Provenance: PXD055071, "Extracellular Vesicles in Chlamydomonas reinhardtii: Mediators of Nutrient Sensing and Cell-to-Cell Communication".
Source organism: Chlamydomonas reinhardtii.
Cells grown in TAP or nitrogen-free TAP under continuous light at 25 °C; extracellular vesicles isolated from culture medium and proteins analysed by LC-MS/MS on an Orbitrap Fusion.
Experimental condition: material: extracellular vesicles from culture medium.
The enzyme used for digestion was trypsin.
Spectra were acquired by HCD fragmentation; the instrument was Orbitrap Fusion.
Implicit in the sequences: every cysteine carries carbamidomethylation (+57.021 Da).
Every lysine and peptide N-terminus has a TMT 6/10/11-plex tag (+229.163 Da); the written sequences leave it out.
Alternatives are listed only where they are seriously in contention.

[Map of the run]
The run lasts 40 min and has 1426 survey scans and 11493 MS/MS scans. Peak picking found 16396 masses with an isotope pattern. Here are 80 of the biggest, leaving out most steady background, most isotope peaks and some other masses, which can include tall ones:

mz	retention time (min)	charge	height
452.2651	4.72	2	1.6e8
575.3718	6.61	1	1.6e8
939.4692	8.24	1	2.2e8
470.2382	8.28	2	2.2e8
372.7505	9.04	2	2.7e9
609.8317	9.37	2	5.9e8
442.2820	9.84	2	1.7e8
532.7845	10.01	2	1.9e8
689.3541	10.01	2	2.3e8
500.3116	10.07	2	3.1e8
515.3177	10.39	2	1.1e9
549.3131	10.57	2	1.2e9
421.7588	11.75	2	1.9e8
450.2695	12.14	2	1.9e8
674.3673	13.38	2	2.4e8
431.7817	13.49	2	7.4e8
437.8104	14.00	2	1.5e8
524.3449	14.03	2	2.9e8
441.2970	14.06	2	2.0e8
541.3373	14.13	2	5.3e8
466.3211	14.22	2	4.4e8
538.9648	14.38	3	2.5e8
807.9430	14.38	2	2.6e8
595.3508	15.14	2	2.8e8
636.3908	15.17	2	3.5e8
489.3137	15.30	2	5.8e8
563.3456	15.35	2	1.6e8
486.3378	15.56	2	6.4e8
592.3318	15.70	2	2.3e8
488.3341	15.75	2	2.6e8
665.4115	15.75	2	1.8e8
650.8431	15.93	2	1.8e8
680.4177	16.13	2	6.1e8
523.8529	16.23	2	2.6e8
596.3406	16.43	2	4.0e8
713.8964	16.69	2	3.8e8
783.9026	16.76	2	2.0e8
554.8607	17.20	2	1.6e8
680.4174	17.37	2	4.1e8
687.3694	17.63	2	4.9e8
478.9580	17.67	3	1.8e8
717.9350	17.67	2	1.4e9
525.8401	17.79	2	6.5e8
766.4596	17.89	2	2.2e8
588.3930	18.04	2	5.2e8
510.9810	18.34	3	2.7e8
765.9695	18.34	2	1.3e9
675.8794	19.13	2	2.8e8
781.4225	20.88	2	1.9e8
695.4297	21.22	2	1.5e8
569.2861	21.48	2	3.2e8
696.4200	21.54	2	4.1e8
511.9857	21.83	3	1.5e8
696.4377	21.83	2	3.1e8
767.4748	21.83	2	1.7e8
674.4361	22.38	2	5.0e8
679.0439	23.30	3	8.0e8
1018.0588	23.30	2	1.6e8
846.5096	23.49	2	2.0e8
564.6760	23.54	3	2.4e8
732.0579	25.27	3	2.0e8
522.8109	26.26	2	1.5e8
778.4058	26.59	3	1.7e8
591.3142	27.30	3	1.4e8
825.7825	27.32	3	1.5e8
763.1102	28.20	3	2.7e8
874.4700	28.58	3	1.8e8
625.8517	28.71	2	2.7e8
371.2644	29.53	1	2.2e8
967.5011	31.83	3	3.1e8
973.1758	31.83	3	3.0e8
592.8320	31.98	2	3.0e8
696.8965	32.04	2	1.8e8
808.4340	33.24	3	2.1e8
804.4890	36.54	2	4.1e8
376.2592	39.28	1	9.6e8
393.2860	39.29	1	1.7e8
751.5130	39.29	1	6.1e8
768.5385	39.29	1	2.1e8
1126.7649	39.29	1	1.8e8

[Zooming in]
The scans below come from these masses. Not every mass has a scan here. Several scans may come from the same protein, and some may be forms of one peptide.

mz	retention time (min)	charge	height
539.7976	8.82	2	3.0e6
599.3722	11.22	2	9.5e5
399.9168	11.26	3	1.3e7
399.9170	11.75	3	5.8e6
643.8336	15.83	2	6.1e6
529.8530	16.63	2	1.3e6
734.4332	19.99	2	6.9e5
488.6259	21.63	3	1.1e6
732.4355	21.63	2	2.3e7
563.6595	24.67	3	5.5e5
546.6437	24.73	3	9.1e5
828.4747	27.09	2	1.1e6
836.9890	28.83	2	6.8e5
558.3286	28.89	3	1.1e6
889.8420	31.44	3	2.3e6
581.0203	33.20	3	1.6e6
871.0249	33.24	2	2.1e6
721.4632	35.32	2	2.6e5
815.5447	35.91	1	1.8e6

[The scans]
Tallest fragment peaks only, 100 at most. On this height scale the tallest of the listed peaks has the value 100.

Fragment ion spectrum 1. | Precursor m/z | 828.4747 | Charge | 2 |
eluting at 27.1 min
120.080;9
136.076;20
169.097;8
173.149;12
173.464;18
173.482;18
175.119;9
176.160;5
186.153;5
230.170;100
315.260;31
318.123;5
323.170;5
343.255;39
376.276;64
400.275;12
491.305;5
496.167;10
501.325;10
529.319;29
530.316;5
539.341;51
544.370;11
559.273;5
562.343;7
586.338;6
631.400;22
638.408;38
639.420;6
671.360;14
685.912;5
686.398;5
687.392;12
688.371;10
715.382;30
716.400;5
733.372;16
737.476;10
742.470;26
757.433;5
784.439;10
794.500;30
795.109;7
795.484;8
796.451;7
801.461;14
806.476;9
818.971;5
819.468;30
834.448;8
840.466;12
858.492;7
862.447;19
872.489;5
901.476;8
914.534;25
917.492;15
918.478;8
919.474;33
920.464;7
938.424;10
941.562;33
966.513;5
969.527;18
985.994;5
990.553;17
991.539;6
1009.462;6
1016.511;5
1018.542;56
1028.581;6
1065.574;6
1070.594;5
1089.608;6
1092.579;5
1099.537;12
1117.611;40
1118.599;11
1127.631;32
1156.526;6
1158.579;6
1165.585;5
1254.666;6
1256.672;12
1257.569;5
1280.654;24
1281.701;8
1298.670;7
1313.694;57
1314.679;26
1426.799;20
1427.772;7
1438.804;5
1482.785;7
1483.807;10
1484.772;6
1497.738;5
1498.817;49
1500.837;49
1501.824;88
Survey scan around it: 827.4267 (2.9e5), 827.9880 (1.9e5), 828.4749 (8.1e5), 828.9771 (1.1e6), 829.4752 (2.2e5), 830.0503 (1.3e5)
Proposed sequence: IGEGEFGVVYK
Match confidence: confident
Explained peaks: 120.080 = immonium F, 136.076 = immonium Y, 230.170 = whole tag, 315.260 = a1, 343.255 = b1, 376.276 = y1, 400.275 = b2, 501.325 = a3, 529.319 = b3, 539.341 = y2, 586.338 = b4, 638.408 = y3, 687.392 = a5, 715.382 = b5, 737.476 = y4, 794.500 = y5, 819.468 = parent-H2O++, 862.447 = b6, 919.474 = b7, 941.562 = y6, 990.553 = a8, 1018.542 = b8, 1089.608 = a9, 1117.611 = b9, 1127.631 = y8, 1256.672 = y9, 1313.694 = y10

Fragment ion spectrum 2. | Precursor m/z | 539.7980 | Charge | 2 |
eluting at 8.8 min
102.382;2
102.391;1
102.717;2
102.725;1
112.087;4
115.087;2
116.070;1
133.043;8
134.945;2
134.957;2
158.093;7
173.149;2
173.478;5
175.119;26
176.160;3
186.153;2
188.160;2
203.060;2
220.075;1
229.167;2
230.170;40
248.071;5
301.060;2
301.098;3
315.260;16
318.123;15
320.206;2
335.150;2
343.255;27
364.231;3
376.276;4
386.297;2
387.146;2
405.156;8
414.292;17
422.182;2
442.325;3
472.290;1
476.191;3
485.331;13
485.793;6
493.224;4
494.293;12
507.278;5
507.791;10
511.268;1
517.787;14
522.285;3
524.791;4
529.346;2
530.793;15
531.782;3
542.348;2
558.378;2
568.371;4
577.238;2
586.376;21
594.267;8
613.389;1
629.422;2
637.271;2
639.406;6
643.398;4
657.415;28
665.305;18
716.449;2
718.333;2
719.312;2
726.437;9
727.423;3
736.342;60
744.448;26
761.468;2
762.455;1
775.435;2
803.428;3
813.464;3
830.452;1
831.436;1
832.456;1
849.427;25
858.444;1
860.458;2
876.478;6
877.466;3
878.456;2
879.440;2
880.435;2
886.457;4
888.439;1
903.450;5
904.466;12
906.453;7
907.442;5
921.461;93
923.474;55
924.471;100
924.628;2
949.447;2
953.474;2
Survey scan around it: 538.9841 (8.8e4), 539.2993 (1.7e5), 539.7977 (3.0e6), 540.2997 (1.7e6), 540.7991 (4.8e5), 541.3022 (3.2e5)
Proposed sequence: LAATASCR
Match confidence: confident
Explained peaks: 112.087 = immonium R-NH3, 133.043 = immonium C(cam), 158.093 = y1-NH3, 175.119 = y1, 220.075 = internal SC-CO, 230.170 = whole tag, 248.071 = internal SC, 315.260 = a1, 318.123 = y2-NH3, 335.150 = y2, 343.255 = b1, 386.297 = a2, 405.156 = y3-NH3, 414.292 = b2, 422.182 = y3, 476.191 = y4-NH3, 485.331 = b3, 493.224 = y4, 530.793 = parent-H2O++, 558.378 = a4, 568.371 = b4-H2O, 577.238 = y5-NH3, 586.376 = b4, 594.267 = y5, 629.422 = a5, 639.406 = b5-H2O, 657.415 = b5, 665.305 = y6, 716.449 = a6, 718.333 = y7-H2O, 719.312 = y7-NH3, 726.437 = b6-H2O, 736.342 = y7, 744.448 = b6

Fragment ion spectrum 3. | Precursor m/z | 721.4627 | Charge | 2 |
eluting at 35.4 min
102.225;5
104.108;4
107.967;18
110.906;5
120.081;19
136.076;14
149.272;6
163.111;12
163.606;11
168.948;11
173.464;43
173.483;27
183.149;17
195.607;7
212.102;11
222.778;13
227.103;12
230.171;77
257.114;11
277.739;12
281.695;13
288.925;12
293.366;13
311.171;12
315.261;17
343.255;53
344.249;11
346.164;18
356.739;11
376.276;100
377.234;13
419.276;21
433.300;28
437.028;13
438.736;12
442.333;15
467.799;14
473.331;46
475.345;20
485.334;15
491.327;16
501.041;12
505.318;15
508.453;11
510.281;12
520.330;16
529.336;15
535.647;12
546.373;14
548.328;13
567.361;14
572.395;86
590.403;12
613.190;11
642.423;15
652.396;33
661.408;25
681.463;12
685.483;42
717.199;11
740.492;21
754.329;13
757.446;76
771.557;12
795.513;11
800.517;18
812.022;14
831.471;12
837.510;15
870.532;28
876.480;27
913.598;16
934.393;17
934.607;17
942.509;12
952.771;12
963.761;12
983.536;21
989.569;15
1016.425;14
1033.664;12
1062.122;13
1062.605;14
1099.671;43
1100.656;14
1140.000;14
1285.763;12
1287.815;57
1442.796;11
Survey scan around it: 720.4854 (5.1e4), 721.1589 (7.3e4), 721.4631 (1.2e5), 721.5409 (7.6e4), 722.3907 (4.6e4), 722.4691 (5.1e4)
Proposed sequence: none found

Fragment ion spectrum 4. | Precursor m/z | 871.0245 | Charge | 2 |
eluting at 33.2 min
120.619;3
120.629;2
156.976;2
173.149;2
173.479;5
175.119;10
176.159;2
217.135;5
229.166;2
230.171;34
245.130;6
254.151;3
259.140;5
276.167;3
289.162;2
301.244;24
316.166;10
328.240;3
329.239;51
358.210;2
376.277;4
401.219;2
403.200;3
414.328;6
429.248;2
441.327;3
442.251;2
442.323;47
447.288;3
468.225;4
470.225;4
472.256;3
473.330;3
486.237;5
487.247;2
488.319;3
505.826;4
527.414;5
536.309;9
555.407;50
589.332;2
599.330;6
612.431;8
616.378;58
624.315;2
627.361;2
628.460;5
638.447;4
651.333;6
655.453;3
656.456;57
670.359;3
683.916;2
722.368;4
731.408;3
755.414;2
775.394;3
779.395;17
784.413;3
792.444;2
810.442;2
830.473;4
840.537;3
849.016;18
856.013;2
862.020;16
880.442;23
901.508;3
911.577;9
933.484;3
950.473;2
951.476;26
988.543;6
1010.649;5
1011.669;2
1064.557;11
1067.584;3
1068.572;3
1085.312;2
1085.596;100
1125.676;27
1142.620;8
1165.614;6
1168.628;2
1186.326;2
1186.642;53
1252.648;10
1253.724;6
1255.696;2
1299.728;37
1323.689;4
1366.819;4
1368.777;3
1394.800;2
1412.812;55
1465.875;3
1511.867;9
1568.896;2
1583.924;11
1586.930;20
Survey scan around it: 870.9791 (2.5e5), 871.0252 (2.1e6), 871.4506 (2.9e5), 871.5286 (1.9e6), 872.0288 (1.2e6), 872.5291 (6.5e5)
Proposed sequence: VLLTPSAVDQLVTR
Match confidence: confident
Explained peaks: 175.119 = y1, 230.171 = whole tag, 259.140 = y2-NH3, 276.167 = y2, 301.244 = a1, 329.239 = b1, 358.210 = y3-NH3, 414.328 = a2, 442.251 = y8-H2O++, 442.323 = b2, 470.225 = internal PSAVD, 488.319 = y4, 527.414 = a3, 555.407 = b3, 616.378 = y5, 628.460 = a4, 638.447 = b4-H2O, 656.456 = b4, 731.408 = y6, 830.473 = y7, 840.537 = b6, 862.020 = parent-H2O++, 901.508 = y8, 911.577 = b7, 988.543 = y9, 1010.649 = b8, 1067.584 = y10-H2O, 1068.572 = y10-NH3, 1085.596 = y10, 1125.676 = b9, 1168.628 = y11-H2O, 1186.642 = y11, 1253.724 = b10, 1299.728 = y12, 1366.819 = b11, 1394.800 = y13-H2O, 1412.812 = y13, 1465.875 = b12

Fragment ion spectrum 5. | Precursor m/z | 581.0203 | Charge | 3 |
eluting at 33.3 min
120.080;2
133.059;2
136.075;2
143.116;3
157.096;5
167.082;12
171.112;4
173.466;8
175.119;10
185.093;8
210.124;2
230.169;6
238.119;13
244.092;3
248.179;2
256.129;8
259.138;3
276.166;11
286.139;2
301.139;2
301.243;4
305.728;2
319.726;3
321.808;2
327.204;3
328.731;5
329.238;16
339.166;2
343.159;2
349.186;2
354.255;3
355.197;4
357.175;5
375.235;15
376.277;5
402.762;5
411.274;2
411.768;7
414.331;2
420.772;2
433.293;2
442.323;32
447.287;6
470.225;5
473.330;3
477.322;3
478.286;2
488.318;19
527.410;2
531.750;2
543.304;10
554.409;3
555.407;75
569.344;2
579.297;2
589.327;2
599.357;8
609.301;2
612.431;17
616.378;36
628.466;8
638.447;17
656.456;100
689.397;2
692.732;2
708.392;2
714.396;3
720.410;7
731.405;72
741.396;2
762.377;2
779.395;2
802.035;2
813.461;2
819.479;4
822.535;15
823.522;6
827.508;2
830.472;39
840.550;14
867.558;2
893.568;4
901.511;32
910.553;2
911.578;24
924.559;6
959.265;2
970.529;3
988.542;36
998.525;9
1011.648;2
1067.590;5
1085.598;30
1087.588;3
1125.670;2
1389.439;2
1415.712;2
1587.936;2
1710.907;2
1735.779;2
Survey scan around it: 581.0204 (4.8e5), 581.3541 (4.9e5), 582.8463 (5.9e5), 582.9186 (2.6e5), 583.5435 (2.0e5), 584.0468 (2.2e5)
The same neutral mass as scan 4, at another charge and at about the same time. Recurring here: that scan's y2, y4, y5, y6, y7, y8, y9 and y10.
Proposed sequence: VLLTPSAVDQLVTR
Match confidence: confident
Explained peaks: 143.116 = internal AV-CO, 157.096 = internal PS-CO, 167.082 = internal PS-H2O, 171.112 = internal AV, 175.119 = y1, 185.093 = internal PS, 230.169 = whole tag, 238.119 = internal PSA-H2O, 244.092 = internal DQ, 256.129 = internal PSA, 259.138 = y2-NH3, 276.166 = y2, 286.139 = internal TPS, 301.243 = a1, 329.238 = b1, 343.159 = internal VDQ, 355.197 = internal PSAV, 357.175 = internal DQL, 375.235 = y3, 414.331 = a2, 442.323 = b2, 470.225 = internal PSAVD, 488.318 = y4, 527.410 = a3, 543.304 = y10++, 555.407 = b3, 599.357 = y5-NH3, 616.378 = y5, 638.447 = b4-H2O, 656.456 = b4, 731.405 = y6, 822.535 = b6-H2O, 830.472 = y7, 893.568 = b7-H2O, 901.511 = y8, 911.578 = b7, 970.529 = y9-H2O, 988.542 = y9, 1067.590 = y10-H2O, 1085.598 = y10, 1125.670 = b9

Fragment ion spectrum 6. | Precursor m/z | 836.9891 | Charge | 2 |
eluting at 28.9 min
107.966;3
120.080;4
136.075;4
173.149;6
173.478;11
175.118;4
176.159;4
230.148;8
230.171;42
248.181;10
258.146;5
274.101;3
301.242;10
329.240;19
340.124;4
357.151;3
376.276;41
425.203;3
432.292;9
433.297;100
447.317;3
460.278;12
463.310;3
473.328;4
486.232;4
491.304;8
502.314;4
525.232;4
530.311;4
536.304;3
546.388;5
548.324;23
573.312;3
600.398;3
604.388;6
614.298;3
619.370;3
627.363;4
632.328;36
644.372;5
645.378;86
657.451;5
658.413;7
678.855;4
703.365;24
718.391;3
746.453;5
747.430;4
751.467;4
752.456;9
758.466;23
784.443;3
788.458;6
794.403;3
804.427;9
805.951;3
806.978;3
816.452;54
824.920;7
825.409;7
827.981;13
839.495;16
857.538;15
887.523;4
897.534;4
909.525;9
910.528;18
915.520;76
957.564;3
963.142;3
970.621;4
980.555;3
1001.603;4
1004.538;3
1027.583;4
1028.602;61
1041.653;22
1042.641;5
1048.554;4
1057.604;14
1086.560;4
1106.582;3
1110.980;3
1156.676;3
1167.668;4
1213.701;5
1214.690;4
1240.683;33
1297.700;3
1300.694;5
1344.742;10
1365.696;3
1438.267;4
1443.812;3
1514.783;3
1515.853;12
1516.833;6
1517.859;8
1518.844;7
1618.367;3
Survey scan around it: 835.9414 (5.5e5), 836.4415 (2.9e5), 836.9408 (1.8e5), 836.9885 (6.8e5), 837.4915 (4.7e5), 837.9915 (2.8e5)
Proposed sequence: VMGDALVLPN[Deamidated]GK
Match confidence: confident
Explained peaks: 230.171 = whole tag, 301.242 = a1, 329.240 = b1, 376.276 = y1, 433.297 = y2, 460.278 = b2, 530.311 = y3-H2O, 548.324 = y3, 632.328 = b4, 645.378 = y4, 703.365 = b5, 758.466 = y5, 788.458 = a6, 816.452 = b6, 827.981 = parent-H2O++, 857.538 = y6, 887.523 = a7, 915.520 = b7, 970.621 = y7, 1028.602 = b8, 1041.653 = y8, 1156.676 = y9, 1213.701 = y10, 1240.683 = b10, 1297.700 = b11, 1344.742 = y11

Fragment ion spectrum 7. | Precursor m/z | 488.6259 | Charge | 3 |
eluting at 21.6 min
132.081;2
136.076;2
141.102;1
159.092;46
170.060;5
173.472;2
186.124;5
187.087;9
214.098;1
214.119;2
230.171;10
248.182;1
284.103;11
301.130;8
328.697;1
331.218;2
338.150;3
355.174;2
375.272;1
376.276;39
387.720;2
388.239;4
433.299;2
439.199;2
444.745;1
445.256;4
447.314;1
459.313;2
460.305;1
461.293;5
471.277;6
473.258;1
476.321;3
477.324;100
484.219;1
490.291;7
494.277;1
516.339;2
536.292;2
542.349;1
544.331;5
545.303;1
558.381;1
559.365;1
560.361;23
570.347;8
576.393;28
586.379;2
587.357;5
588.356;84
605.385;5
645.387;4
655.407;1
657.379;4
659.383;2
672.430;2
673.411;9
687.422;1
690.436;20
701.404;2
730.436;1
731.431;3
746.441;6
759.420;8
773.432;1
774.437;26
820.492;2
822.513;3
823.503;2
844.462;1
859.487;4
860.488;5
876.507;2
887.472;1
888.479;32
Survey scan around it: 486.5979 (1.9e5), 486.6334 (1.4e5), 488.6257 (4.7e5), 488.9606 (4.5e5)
Proposed sequence: TGTVWNVTK
Match confidence: confident
Explained peaks: 159.092 = immonium W, 186.124 = internal NV-CO, 214.119 = internal NV, 230.171 = whole tag, 301.130 = internal WN, 331.218 = b1, 376.276 = y1, 388.239 = b2, 459.313 = y2-H2O, 461.293 = a3, 471.277 = b3-H2O, 477.324 = y2, 558.381 = y3-H2O, 559.365 = y3-NH3, 560.361 = a4, 570.347 = b4-H2O, 576.393 = y3, 588.356 = b4, 672.430 = y4-H2O, 673.411 = y4-NH3, 690.436 = y4, 746.441 = a5, 774.437 = b5, 859.487 = y5-NH3, 860.488 = a6, 888.479 = b6

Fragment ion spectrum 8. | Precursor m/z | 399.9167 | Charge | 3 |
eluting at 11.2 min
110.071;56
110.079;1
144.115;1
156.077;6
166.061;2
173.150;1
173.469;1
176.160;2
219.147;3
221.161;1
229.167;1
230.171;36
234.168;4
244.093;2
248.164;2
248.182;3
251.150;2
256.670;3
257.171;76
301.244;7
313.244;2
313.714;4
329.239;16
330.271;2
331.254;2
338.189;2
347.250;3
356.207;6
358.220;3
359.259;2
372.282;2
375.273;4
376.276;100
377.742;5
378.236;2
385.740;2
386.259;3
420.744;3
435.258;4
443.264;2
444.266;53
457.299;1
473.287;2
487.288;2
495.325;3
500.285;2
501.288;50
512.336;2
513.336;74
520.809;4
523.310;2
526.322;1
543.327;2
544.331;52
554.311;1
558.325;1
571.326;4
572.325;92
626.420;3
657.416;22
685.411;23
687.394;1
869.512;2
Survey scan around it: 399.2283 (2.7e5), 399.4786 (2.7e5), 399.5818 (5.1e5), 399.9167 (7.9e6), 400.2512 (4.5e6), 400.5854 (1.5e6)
Proposed sequence: VN[Deamidated]GAIHK
Match confidence: confident
Explained peaks: 110.071 = immonium H, 230.171 = whole tag, 244.093 = internal N[Deamidated]GA, 251.150 = internal IH, 257.171 = y2++, 301.244 = a1, 313.714 = y3++, 329.239 = b1, 376.276 = y1, 377.742 = y5++, 435.258 = y6++, 444.266 = b2, 495.325 = y2-H2O, 501.288 = b3, 513.336 = y2, 544.331 = a4, 554.311 = b4-H2O, 572.325 = b4, 626.420 = y3, 657.416 = a5, 685.411 = b5, 869.512 = y6

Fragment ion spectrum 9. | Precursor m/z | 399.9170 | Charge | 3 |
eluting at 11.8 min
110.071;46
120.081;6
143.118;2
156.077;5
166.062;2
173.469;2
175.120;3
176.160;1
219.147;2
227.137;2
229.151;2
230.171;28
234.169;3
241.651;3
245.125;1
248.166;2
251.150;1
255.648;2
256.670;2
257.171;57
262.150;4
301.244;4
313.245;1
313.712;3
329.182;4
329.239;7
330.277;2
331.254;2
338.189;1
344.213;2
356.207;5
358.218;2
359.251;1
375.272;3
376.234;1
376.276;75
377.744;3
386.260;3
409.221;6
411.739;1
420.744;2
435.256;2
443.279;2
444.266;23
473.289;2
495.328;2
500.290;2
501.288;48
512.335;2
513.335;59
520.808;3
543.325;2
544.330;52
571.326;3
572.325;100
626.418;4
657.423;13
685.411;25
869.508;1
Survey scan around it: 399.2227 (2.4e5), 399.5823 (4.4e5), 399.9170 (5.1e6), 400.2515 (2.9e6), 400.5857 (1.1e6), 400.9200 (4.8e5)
The same precursor as scan 8. The peaks in common include scan 8's y1, y2, y2++, y3, y3++, y5++, y6 and y6++.
Proposed sequence: VN[Deamidated]GAIHK
Match confidence: confident
Explained peaks: 110.071 = immonium H, 230.171 = whole tag, 251.150 = internal IH, 257.171 = y2++, 301.244 = a1, 313.712 = y3++, 329.239 = b1, 359.251 = y1-NH3, 376.276 = y1, 377.744 = y5++, 411.739 = b6++, 435.256 = y6++, 444.266 = b2, 473.289 = a3, 495.328 = y2-H2O, 501.288 = b3, 513.335 = y2, 544.330 = a4, 572.325 = b4, 626.418 = y3, 685.411 = b5, 869.508 = y6

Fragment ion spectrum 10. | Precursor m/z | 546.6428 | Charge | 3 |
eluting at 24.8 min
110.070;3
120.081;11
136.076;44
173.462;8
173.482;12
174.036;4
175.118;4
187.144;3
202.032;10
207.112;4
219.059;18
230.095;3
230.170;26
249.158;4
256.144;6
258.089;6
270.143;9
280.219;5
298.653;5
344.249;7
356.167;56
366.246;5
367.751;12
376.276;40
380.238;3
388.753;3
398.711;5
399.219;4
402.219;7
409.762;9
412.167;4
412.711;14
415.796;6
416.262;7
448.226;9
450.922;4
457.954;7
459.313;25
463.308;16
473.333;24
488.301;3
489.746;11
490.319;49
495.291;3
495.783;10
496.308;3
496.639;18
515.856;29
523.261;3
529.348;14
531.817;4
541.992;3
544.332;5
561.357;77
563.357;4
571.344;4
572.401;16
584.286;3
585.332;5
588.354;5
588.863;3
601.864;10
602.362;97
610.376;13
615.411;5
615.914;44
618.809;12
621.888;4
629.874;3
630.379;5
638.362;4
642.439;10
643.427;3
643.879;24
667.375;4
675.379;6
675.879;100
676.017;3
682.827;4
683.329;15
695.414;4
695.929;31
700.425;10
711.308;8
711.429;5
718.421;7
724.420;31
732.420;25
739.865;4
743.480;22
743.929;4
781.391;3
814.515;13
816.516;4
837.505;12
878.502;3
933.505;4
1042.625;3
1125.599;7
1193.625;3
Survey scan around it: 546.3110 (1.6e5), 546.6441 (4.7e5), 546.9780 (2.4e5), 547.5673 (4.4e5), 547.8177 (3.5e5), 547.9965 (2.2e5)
Proposed sequence: GDHGDLATLLIQR
Match confidence: confident
Explained peaks: 110.070 = immonium H, 175.118 = y1, 230.170 = whole tag, 270.143 = b3++, 298.653 = b4++, 356.167 = b5++, 402.219 = b2, 412.711 = b6++, 416.262 = y3, 448.226 = b7++, 489.746 = b8-H2O++, 529.348 = y4, 743.480 = y6, 814.515 = y7, 1042.625 = y9

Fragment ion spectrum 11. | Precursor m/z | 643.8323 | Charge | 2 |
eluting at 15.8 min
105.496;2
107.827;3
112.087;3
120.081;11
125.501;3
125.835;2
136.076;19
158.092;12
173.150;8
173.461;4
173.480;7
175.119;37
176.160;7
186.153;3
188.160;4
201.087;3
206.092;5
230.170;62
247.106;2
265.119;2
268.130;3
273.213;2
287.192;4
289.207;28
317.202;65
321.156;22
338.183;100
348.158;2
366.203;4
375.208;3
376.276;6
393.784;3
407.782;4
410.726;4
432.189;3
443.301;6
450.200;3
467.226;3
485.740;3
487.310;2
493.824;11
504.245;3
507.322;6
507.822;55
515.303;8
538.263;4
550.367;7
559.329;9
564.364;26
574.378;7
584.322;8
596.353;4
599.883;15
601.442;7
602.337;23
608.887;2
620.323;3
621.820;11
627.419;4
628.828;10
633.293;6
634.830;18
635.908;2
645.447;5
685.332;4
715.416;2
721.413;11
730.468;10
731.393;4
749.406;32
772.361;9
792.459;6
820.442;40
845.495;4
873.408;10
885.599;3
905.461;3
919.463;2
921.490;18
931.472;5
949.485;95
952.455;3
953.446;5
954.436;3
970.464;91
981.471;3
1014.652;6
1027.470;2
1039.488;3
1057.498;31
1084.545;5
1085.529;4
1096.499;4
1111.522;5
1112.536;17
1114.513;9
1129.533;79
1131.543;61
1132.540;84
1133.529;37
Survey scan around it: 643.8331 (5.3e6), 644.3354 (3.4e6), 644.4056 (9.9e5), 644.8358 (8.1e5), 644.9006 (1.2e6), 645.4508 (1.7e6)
Proposed sequence: SPTSFAEYR
Match confidence: confident
Explained peaks: 112.087 = immonium R-NH3, 120.081 = immonium F, 136.076 = immonium Y, 158.092 = y1-NH3, 175.119 = y1, 201.087 = internal AE, 230.170 = whole tag, 289.207 = a1, 317.202 = b1, 321.156 = y2-NH3, 338.183 = y2, 348.158 = internal FAE, 450.200 = y3-NH3, 467.226 = y3, 485.740 = y8++, 487.310 = a3, 504.245 = internal PTSFA, 515.303 = b3, 538.263 = y4, 584.322 = b4-H2O, 602.337 = b4, 633.293 = internal PTSFAE, 634.830 = parent-H2O++, 685.332 = y5, 721.413 = a5, 731.393 = b5-H2O, 749.406 = b5, 772.361 = y6, 820.442 = b6, 873.408 = y7, 921.490 = a7, 931.472 = b7-H2O, 949.485 = b7, 952.455 = y8-H2O, 953.446 = y8-NH3, 970.464 = y8

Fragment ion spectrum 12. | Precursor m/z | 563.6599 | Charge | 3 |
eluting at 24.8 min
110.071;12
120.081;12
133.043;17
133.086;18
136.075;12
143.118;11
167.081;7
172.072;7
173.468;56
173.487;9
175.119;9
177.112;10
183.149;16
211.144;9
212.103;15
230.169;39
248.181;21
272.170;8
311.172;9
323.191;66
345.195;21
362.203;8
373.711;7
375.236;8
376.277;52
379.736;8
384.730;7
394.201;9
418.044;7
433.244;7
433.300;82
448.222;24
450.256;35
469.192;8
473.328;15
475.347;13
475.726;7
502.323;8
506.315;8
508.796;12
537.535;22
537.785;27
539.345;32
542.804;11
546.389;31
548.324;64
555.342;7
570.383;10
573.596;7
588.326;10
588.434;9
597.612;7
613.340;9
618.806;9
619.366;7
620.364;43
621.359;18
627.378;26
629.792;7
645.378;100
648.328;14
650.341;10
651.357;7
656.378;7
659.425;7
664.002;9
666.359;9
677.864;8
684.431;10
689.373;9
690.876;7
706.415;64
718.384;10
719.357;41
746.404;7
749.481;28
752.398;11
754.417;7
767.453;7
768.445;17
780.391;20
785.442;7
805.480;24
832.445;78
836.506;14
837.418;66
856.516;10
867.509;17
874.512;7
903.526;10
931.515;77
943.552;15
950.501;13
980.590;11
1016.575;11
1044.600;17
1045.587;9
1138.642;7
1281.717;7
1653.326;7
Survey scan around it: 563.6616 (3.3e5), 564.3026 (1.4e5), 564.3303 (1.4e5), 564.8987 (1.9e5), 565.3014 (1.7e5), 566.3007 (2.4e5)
Relative to scan 6, the neutral mass is about 15.99 Da heavier. The peaks in common include scan 6's y1, y2, y3 and y4. Shifted by that mass: that scan's b4 to 648.328, b5 to 719.357, b6 to 832.445, b7 to 931.515, b8 to 1044.600.
Proposed sequence: VM[Oxidation]GDALVLPN[Deamidated]GK
Match confidence: confident
Explained peaks: 230.169 = whole tag, 323.191 = y4++, 376.277 = y1, 379.736 = y5++, 433.300 = y2, 548.324 = y3, 645.378 = y4, 648.328 = b4, 719.357 = b5, 768.445 = b6-CH4SO, 832.445 = b6, 903.526 = a7, 931.515 = b7, 1044.600 = b8

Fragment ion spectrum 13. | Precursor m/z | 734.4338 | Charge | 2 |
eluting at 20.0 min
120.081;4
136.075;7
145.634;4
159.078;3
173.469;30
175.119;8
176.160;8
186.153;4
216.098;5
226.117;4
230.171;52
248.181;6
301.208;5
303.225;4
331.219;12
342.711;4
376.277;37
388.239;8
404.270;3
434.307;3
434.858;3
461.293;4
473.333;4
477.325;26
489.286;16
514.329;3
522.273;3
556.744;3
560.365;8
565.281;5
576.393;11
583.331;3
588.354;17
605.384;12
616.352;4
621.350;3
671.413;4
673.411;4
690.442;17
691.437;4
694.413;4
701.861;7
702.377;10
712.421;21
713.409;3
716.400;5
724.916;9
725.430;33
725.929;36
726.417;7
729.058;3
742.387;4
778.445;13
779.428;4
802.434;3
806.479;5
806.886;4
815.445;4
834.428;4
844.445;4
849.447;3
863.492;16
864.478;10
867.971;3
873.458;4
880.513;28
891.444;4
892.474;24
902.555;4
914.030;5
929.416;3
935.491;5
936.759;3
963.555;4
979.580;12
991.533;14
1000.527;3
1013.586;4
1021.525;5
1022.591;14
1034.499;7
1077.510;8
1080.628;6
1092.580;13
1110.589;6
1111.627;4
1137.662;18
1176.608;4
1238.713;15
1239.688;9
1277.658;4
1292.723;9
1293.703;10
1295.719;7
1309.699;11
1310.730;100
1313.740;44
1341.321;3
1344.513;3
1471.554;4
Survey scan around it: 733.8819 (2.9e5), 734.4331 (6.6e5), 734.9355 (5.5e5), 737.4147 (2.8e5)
Against scan 7, this peptide measures about 4.00 Da heavier. Shared peaks include that scan's b1, b2, b4, y1, y2, y3 and y4. Moved by the same mass: scan 7's b6 to 892.474.
Proposed sequence: TGTVW[Trp->Kynurenin]NVTK
Match confidence: fairly confident
Explained peaks: 230.171 = whole tag, 303.225 = a1, 331.219 = b1, 376.277 = y1, 388.239 = b2, 461.293 = a3, 477.325 = y2, 489.286 = b3, 560.365 = a4, 576.393 = y3, 588.354 = b4, 673.411 = y4-NH3, 690.442 = y4, 725.430 = parent-H2O++, 725.929 = parent-NH3++, 863.492 = y5-NH3, 864.478 = a6, 880.513 = y5, 892.474 = b6, 963.555 = a7, 979.580 = y6, 991.533 = b7, 1080.628 = y7, 1092.580 = b8, 1137.662 = y8

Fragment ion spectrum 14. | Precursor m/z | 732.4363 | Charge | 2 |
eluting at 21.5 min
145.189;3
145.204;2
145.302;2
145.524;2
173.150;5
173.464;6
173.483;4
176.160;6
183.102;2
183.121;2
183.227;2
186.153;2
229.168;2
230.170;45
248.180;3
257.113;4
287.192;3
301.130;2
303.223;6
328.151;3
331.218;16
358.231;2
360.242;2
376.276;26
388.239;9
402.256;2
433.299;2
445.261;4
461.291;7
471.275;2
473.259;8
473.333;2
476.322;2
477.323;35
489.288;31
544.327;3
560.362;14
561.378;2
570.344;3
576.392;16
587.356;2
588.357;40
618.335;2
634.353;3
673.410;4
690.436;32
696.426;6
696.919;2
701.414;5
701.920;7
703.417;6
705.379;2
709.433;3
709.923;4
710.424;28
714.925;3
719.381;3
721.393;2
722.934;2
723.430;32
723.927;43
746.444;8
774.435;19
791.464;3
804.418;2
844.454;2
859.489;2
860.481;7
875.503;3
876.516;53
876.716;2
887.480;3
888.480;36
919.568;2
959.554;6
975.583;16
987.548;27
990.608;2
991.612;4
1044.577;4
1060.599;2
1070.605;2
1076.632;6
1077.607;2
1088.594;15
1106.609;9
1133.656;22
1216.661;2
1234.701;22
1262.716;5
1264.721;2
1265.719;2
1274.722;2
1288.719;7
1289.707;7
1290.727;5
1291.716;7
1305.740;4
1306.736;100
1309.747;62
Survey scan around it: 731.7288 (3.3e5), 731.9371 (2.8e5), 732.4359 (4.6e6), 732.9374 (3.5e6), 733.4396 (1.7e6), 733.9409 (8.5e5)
Same neutral mass as scan 7, at another charge and at about the same time. The peaks in common include scan 7's b2, b4, b5, b6, y1, y2, y3 and y4.
Proposed sequence: TGTVWNVTK
Match confidence: confident
Explained peaks: 230.170 = whole tag, 301.130 = internal WN, 303.223 = a1, 331.218 = b1, 360.242 = a2, 376.276 = y1, 388.239 = b2, 461.291 = a3, 471.275 = b3-H2O, 477.323 = y2, 489.288 = b3, 560.362 = a4, 570.344 = b4-H2O, 576.392 = y3, 588.357 = b4, 673.410 = y4-NH3, 690.436 = y4, 723.430 = parent-H2O++, 723.927 = parent-NH3++, 746.444 = a5, 774.435 = b5, 859.489 = y5-NH3, 860.481 = a6, 876.516 = y5, 888.480 = b6, 959.554 = a7, 975.583 = y6, 987.548 = b7, 1060.599 = a8, 1076.632 = y7, 1088.594 = b8, 1133.656 = y8

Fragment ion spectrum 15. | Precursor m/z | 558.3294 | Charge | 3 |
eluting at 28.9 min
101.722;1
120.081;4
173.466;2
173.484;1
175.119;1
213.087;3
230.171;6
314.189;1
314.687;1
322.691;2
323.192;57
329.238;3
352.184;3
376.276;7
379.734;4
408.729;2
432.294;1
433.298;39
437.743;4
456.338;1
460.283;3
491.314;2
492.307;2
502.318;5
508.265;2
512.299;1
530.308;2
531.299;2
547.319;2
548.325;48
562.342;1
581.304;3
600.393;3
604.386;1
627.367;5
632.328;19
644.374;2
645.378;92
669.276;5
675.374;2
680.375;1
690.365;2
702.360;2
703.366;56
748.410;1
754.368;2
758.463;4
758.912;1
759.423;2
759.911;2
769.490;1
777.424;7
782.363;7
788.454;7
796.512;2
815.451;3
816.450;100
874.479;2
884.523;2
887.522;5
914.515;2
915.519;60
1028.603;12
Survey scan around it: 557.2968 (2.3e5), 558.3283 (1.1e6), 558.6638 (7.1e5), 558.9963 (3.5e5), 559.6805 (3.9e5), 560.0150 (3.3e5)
The same neutral mass as scan 6, at another charge and at about the same time. Shared peaks include that scan's b6, b7, b8, y1, y2, y3, y4 and y5.
Proposed sequence: VMGDALVLPN[Deamidated]GK
Match confidence: confident
Explained peaks: 213.087 = internal PN[Deamidated], 230.171 = whole tag, 323.192 = y4++, 329.238 = b1, 376.276 = y1, 379.734 = y5++, 433.298 = y2, 460.283 = b2, 531.299 = y3-NH3, 548.325 = y3, 627.367 = y4-H2O, 632.328 = b4, 645.378 = y4, 675.374 = a5, 703.366 = b5, 758.463 = y5, 788.454 = a6, 816.450 = b6, 887.522 = a7, 915.519 = b7, 1028.603 = b8

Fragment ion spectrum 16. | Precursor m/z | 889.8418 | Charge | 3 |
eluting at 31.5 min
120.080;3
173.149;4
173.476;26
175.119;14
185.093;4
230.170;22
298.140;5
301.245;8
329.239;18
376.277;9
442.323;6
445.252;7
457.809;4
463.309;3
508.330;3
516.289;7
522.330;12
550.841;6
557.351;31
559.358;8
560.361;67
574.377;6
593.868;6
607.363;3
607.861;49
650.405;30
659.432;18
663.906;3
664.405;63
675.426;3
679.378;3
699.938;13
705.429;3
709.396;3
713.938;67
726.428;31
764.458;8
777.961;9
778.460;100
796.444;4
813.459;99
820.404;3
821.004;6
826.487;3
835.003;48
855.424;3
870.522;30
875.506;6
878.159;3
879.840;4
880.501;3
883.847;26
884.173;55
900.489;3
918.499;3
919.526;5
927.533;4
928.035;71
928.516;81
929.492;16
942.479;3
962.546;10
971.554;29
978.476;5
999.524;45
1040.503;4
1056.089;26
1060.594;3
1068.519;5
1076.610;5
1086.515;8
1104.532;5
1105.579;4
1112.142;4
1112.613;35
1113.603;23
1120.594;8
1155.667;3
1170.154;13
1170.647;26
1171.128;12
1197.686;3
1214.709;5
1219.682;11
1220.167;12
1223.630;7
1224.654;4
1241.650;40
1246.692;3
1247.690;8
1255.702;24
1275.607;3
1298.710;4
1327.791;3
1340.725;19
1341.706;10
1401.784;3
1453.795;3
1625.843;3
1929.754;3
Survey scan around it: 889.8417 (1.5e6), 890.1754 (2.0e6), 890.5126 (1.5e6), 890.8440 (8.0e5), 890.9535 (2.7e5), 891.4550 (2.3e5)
Proposed sequence: VLDKEGNLVELADSPLAGNVR
Match confidence: confident
Explained peaks: 175.119 = y1, 185.093 = internal SP, 230.170 = whole tag, 301.245 = a1, 329.239 = b1, 442.323 = b2, 445.252 = y4, 457.809 = b4++, 516.289 = y5, 522.330 = b5++, 550.841 = b6++, 557.351 = b3, 607.861 = b7++, 664.405 = b8++, 705.429 = b9-NH3++, 709.396 = y7-NH3, 713.938 = b9++, 726.428 = y7, 778.460 = b10++, 813.459 = y8, 826.487 = b11-NH3++, 835.003 = b11++, 870.522 = b12++, 883.847 = parent-H2O+++, 884.173 = parent-NH3+++, 919.526 = b13-NH3++, 928.035 = b13++, 962.546 = b14-H2O++, 971.554 = b14++, 999.524 = y10, 1056.089 = y18++, 1076.610 = b16++, 1112.142 = b17++, 1112.613 = y11, 1113.603 = y19++, 1170.154 = y20++, 1170.647 = y20++ isotope, 1214.709 = b7, 1223.630 = y12-H2O, 1241.650 = y12, 1327.791 = b8, 1340.725 = y13, 1453.795 = y14

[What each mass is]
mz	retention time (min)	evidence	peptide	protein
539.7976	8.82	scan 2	LAATASCR	Pherophorin domain-containing protein (A0A2K3D939)
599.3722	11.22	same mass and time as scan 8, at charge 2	VN[Deamidated]GAIHK	Ribosomal protein L21 (A0A2K3DNY1)
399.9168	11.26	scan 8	VN[Deamidated]GAIHK	Ribosomal protein L21 (A0A2K3DNY1)
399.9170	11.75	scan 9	VN[Deamidated]GAIHK	Ribosomal protein L21 (A0A2K3DNY1)
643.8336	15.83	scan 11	SPTSFAEYR	Uncharacterized protein (A8JF41)
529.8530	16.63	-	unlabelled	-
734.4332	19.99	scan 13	TGTVW[Trp->Kynurenin]NVTK	Ribosomal protein L21 (A0A2K3DNY1)
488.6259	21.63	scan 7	TGTVWNVTK	Ribosomal protein L21 (A0A2K3DNY1)
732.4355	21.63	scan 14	TGTVWNVTK	Ribosomal protein L21 (A0A2K3DNY1)
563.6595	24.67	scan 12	VM[Oxidation]GDALVLPN[Deamidated]GK	Uncharacterized protein (A8JF41)
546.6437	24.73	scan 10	GDHGDLATLLIQR	Protein kinase domain-containing protein (A0A2K3D2U5)
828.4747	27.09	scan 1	IGEGEFGVVYK	Protein kinase domain-containing protein (A0A2K3D2U5)
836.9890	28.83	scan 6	VMGDALVLPN[Deamidated]GK	Uncharacterized protein (A8JF41)
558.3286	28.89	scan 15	VMGDALVLPN[Deamidated]GK	Uncharacterized protein (A8JF41)
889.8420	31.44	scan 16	VLDKEGNLVELADSPLAGNVR	Protein kinase domain-containing protein (A0A2K3D2U5)
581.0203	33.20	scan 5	VLLTPSAVDQLVTR	Pherophorin domain-containing protein (A0A2K3D939)
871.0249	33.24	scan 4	VLLTPSAVDQLVTR	Pherophorin domain-containing protein (A0A2K3D939)
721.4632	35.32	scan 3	unlabelled	-
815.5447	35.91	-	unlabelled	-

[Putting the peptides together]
- Scans 1, 10 and 16: 3 peptides of Protein kinase domain-containing protein (CHLRE_12g507750v5, A0A2K3D2U5). These scans cover residues 101-113, 117-137 and 159-169 of its 566 residues.
- Scans 2, 4 and 5: 2 peptides of Pherophorin domain-containing protein (CHLRE_10g420200v5, A0A2K3D939). These scans cover residues 270-277 and 645-658 of its 855 residues.
- Scans 6, 11, 12 and 15: 2 peptides of Uncharacterized protein (CHLRE_11g467540v5, A8JF41). These scans cover residues 423-434 and 522-530 of its 675 residues.
- Scans 7, 8, 9, 13 and 14: 2 peptides of Ribosomal protein L21 (CHLRE_06g278135v5, A0A2K3DNY1). These scans cover residues 44-50 and 61-69 of its 229 residues.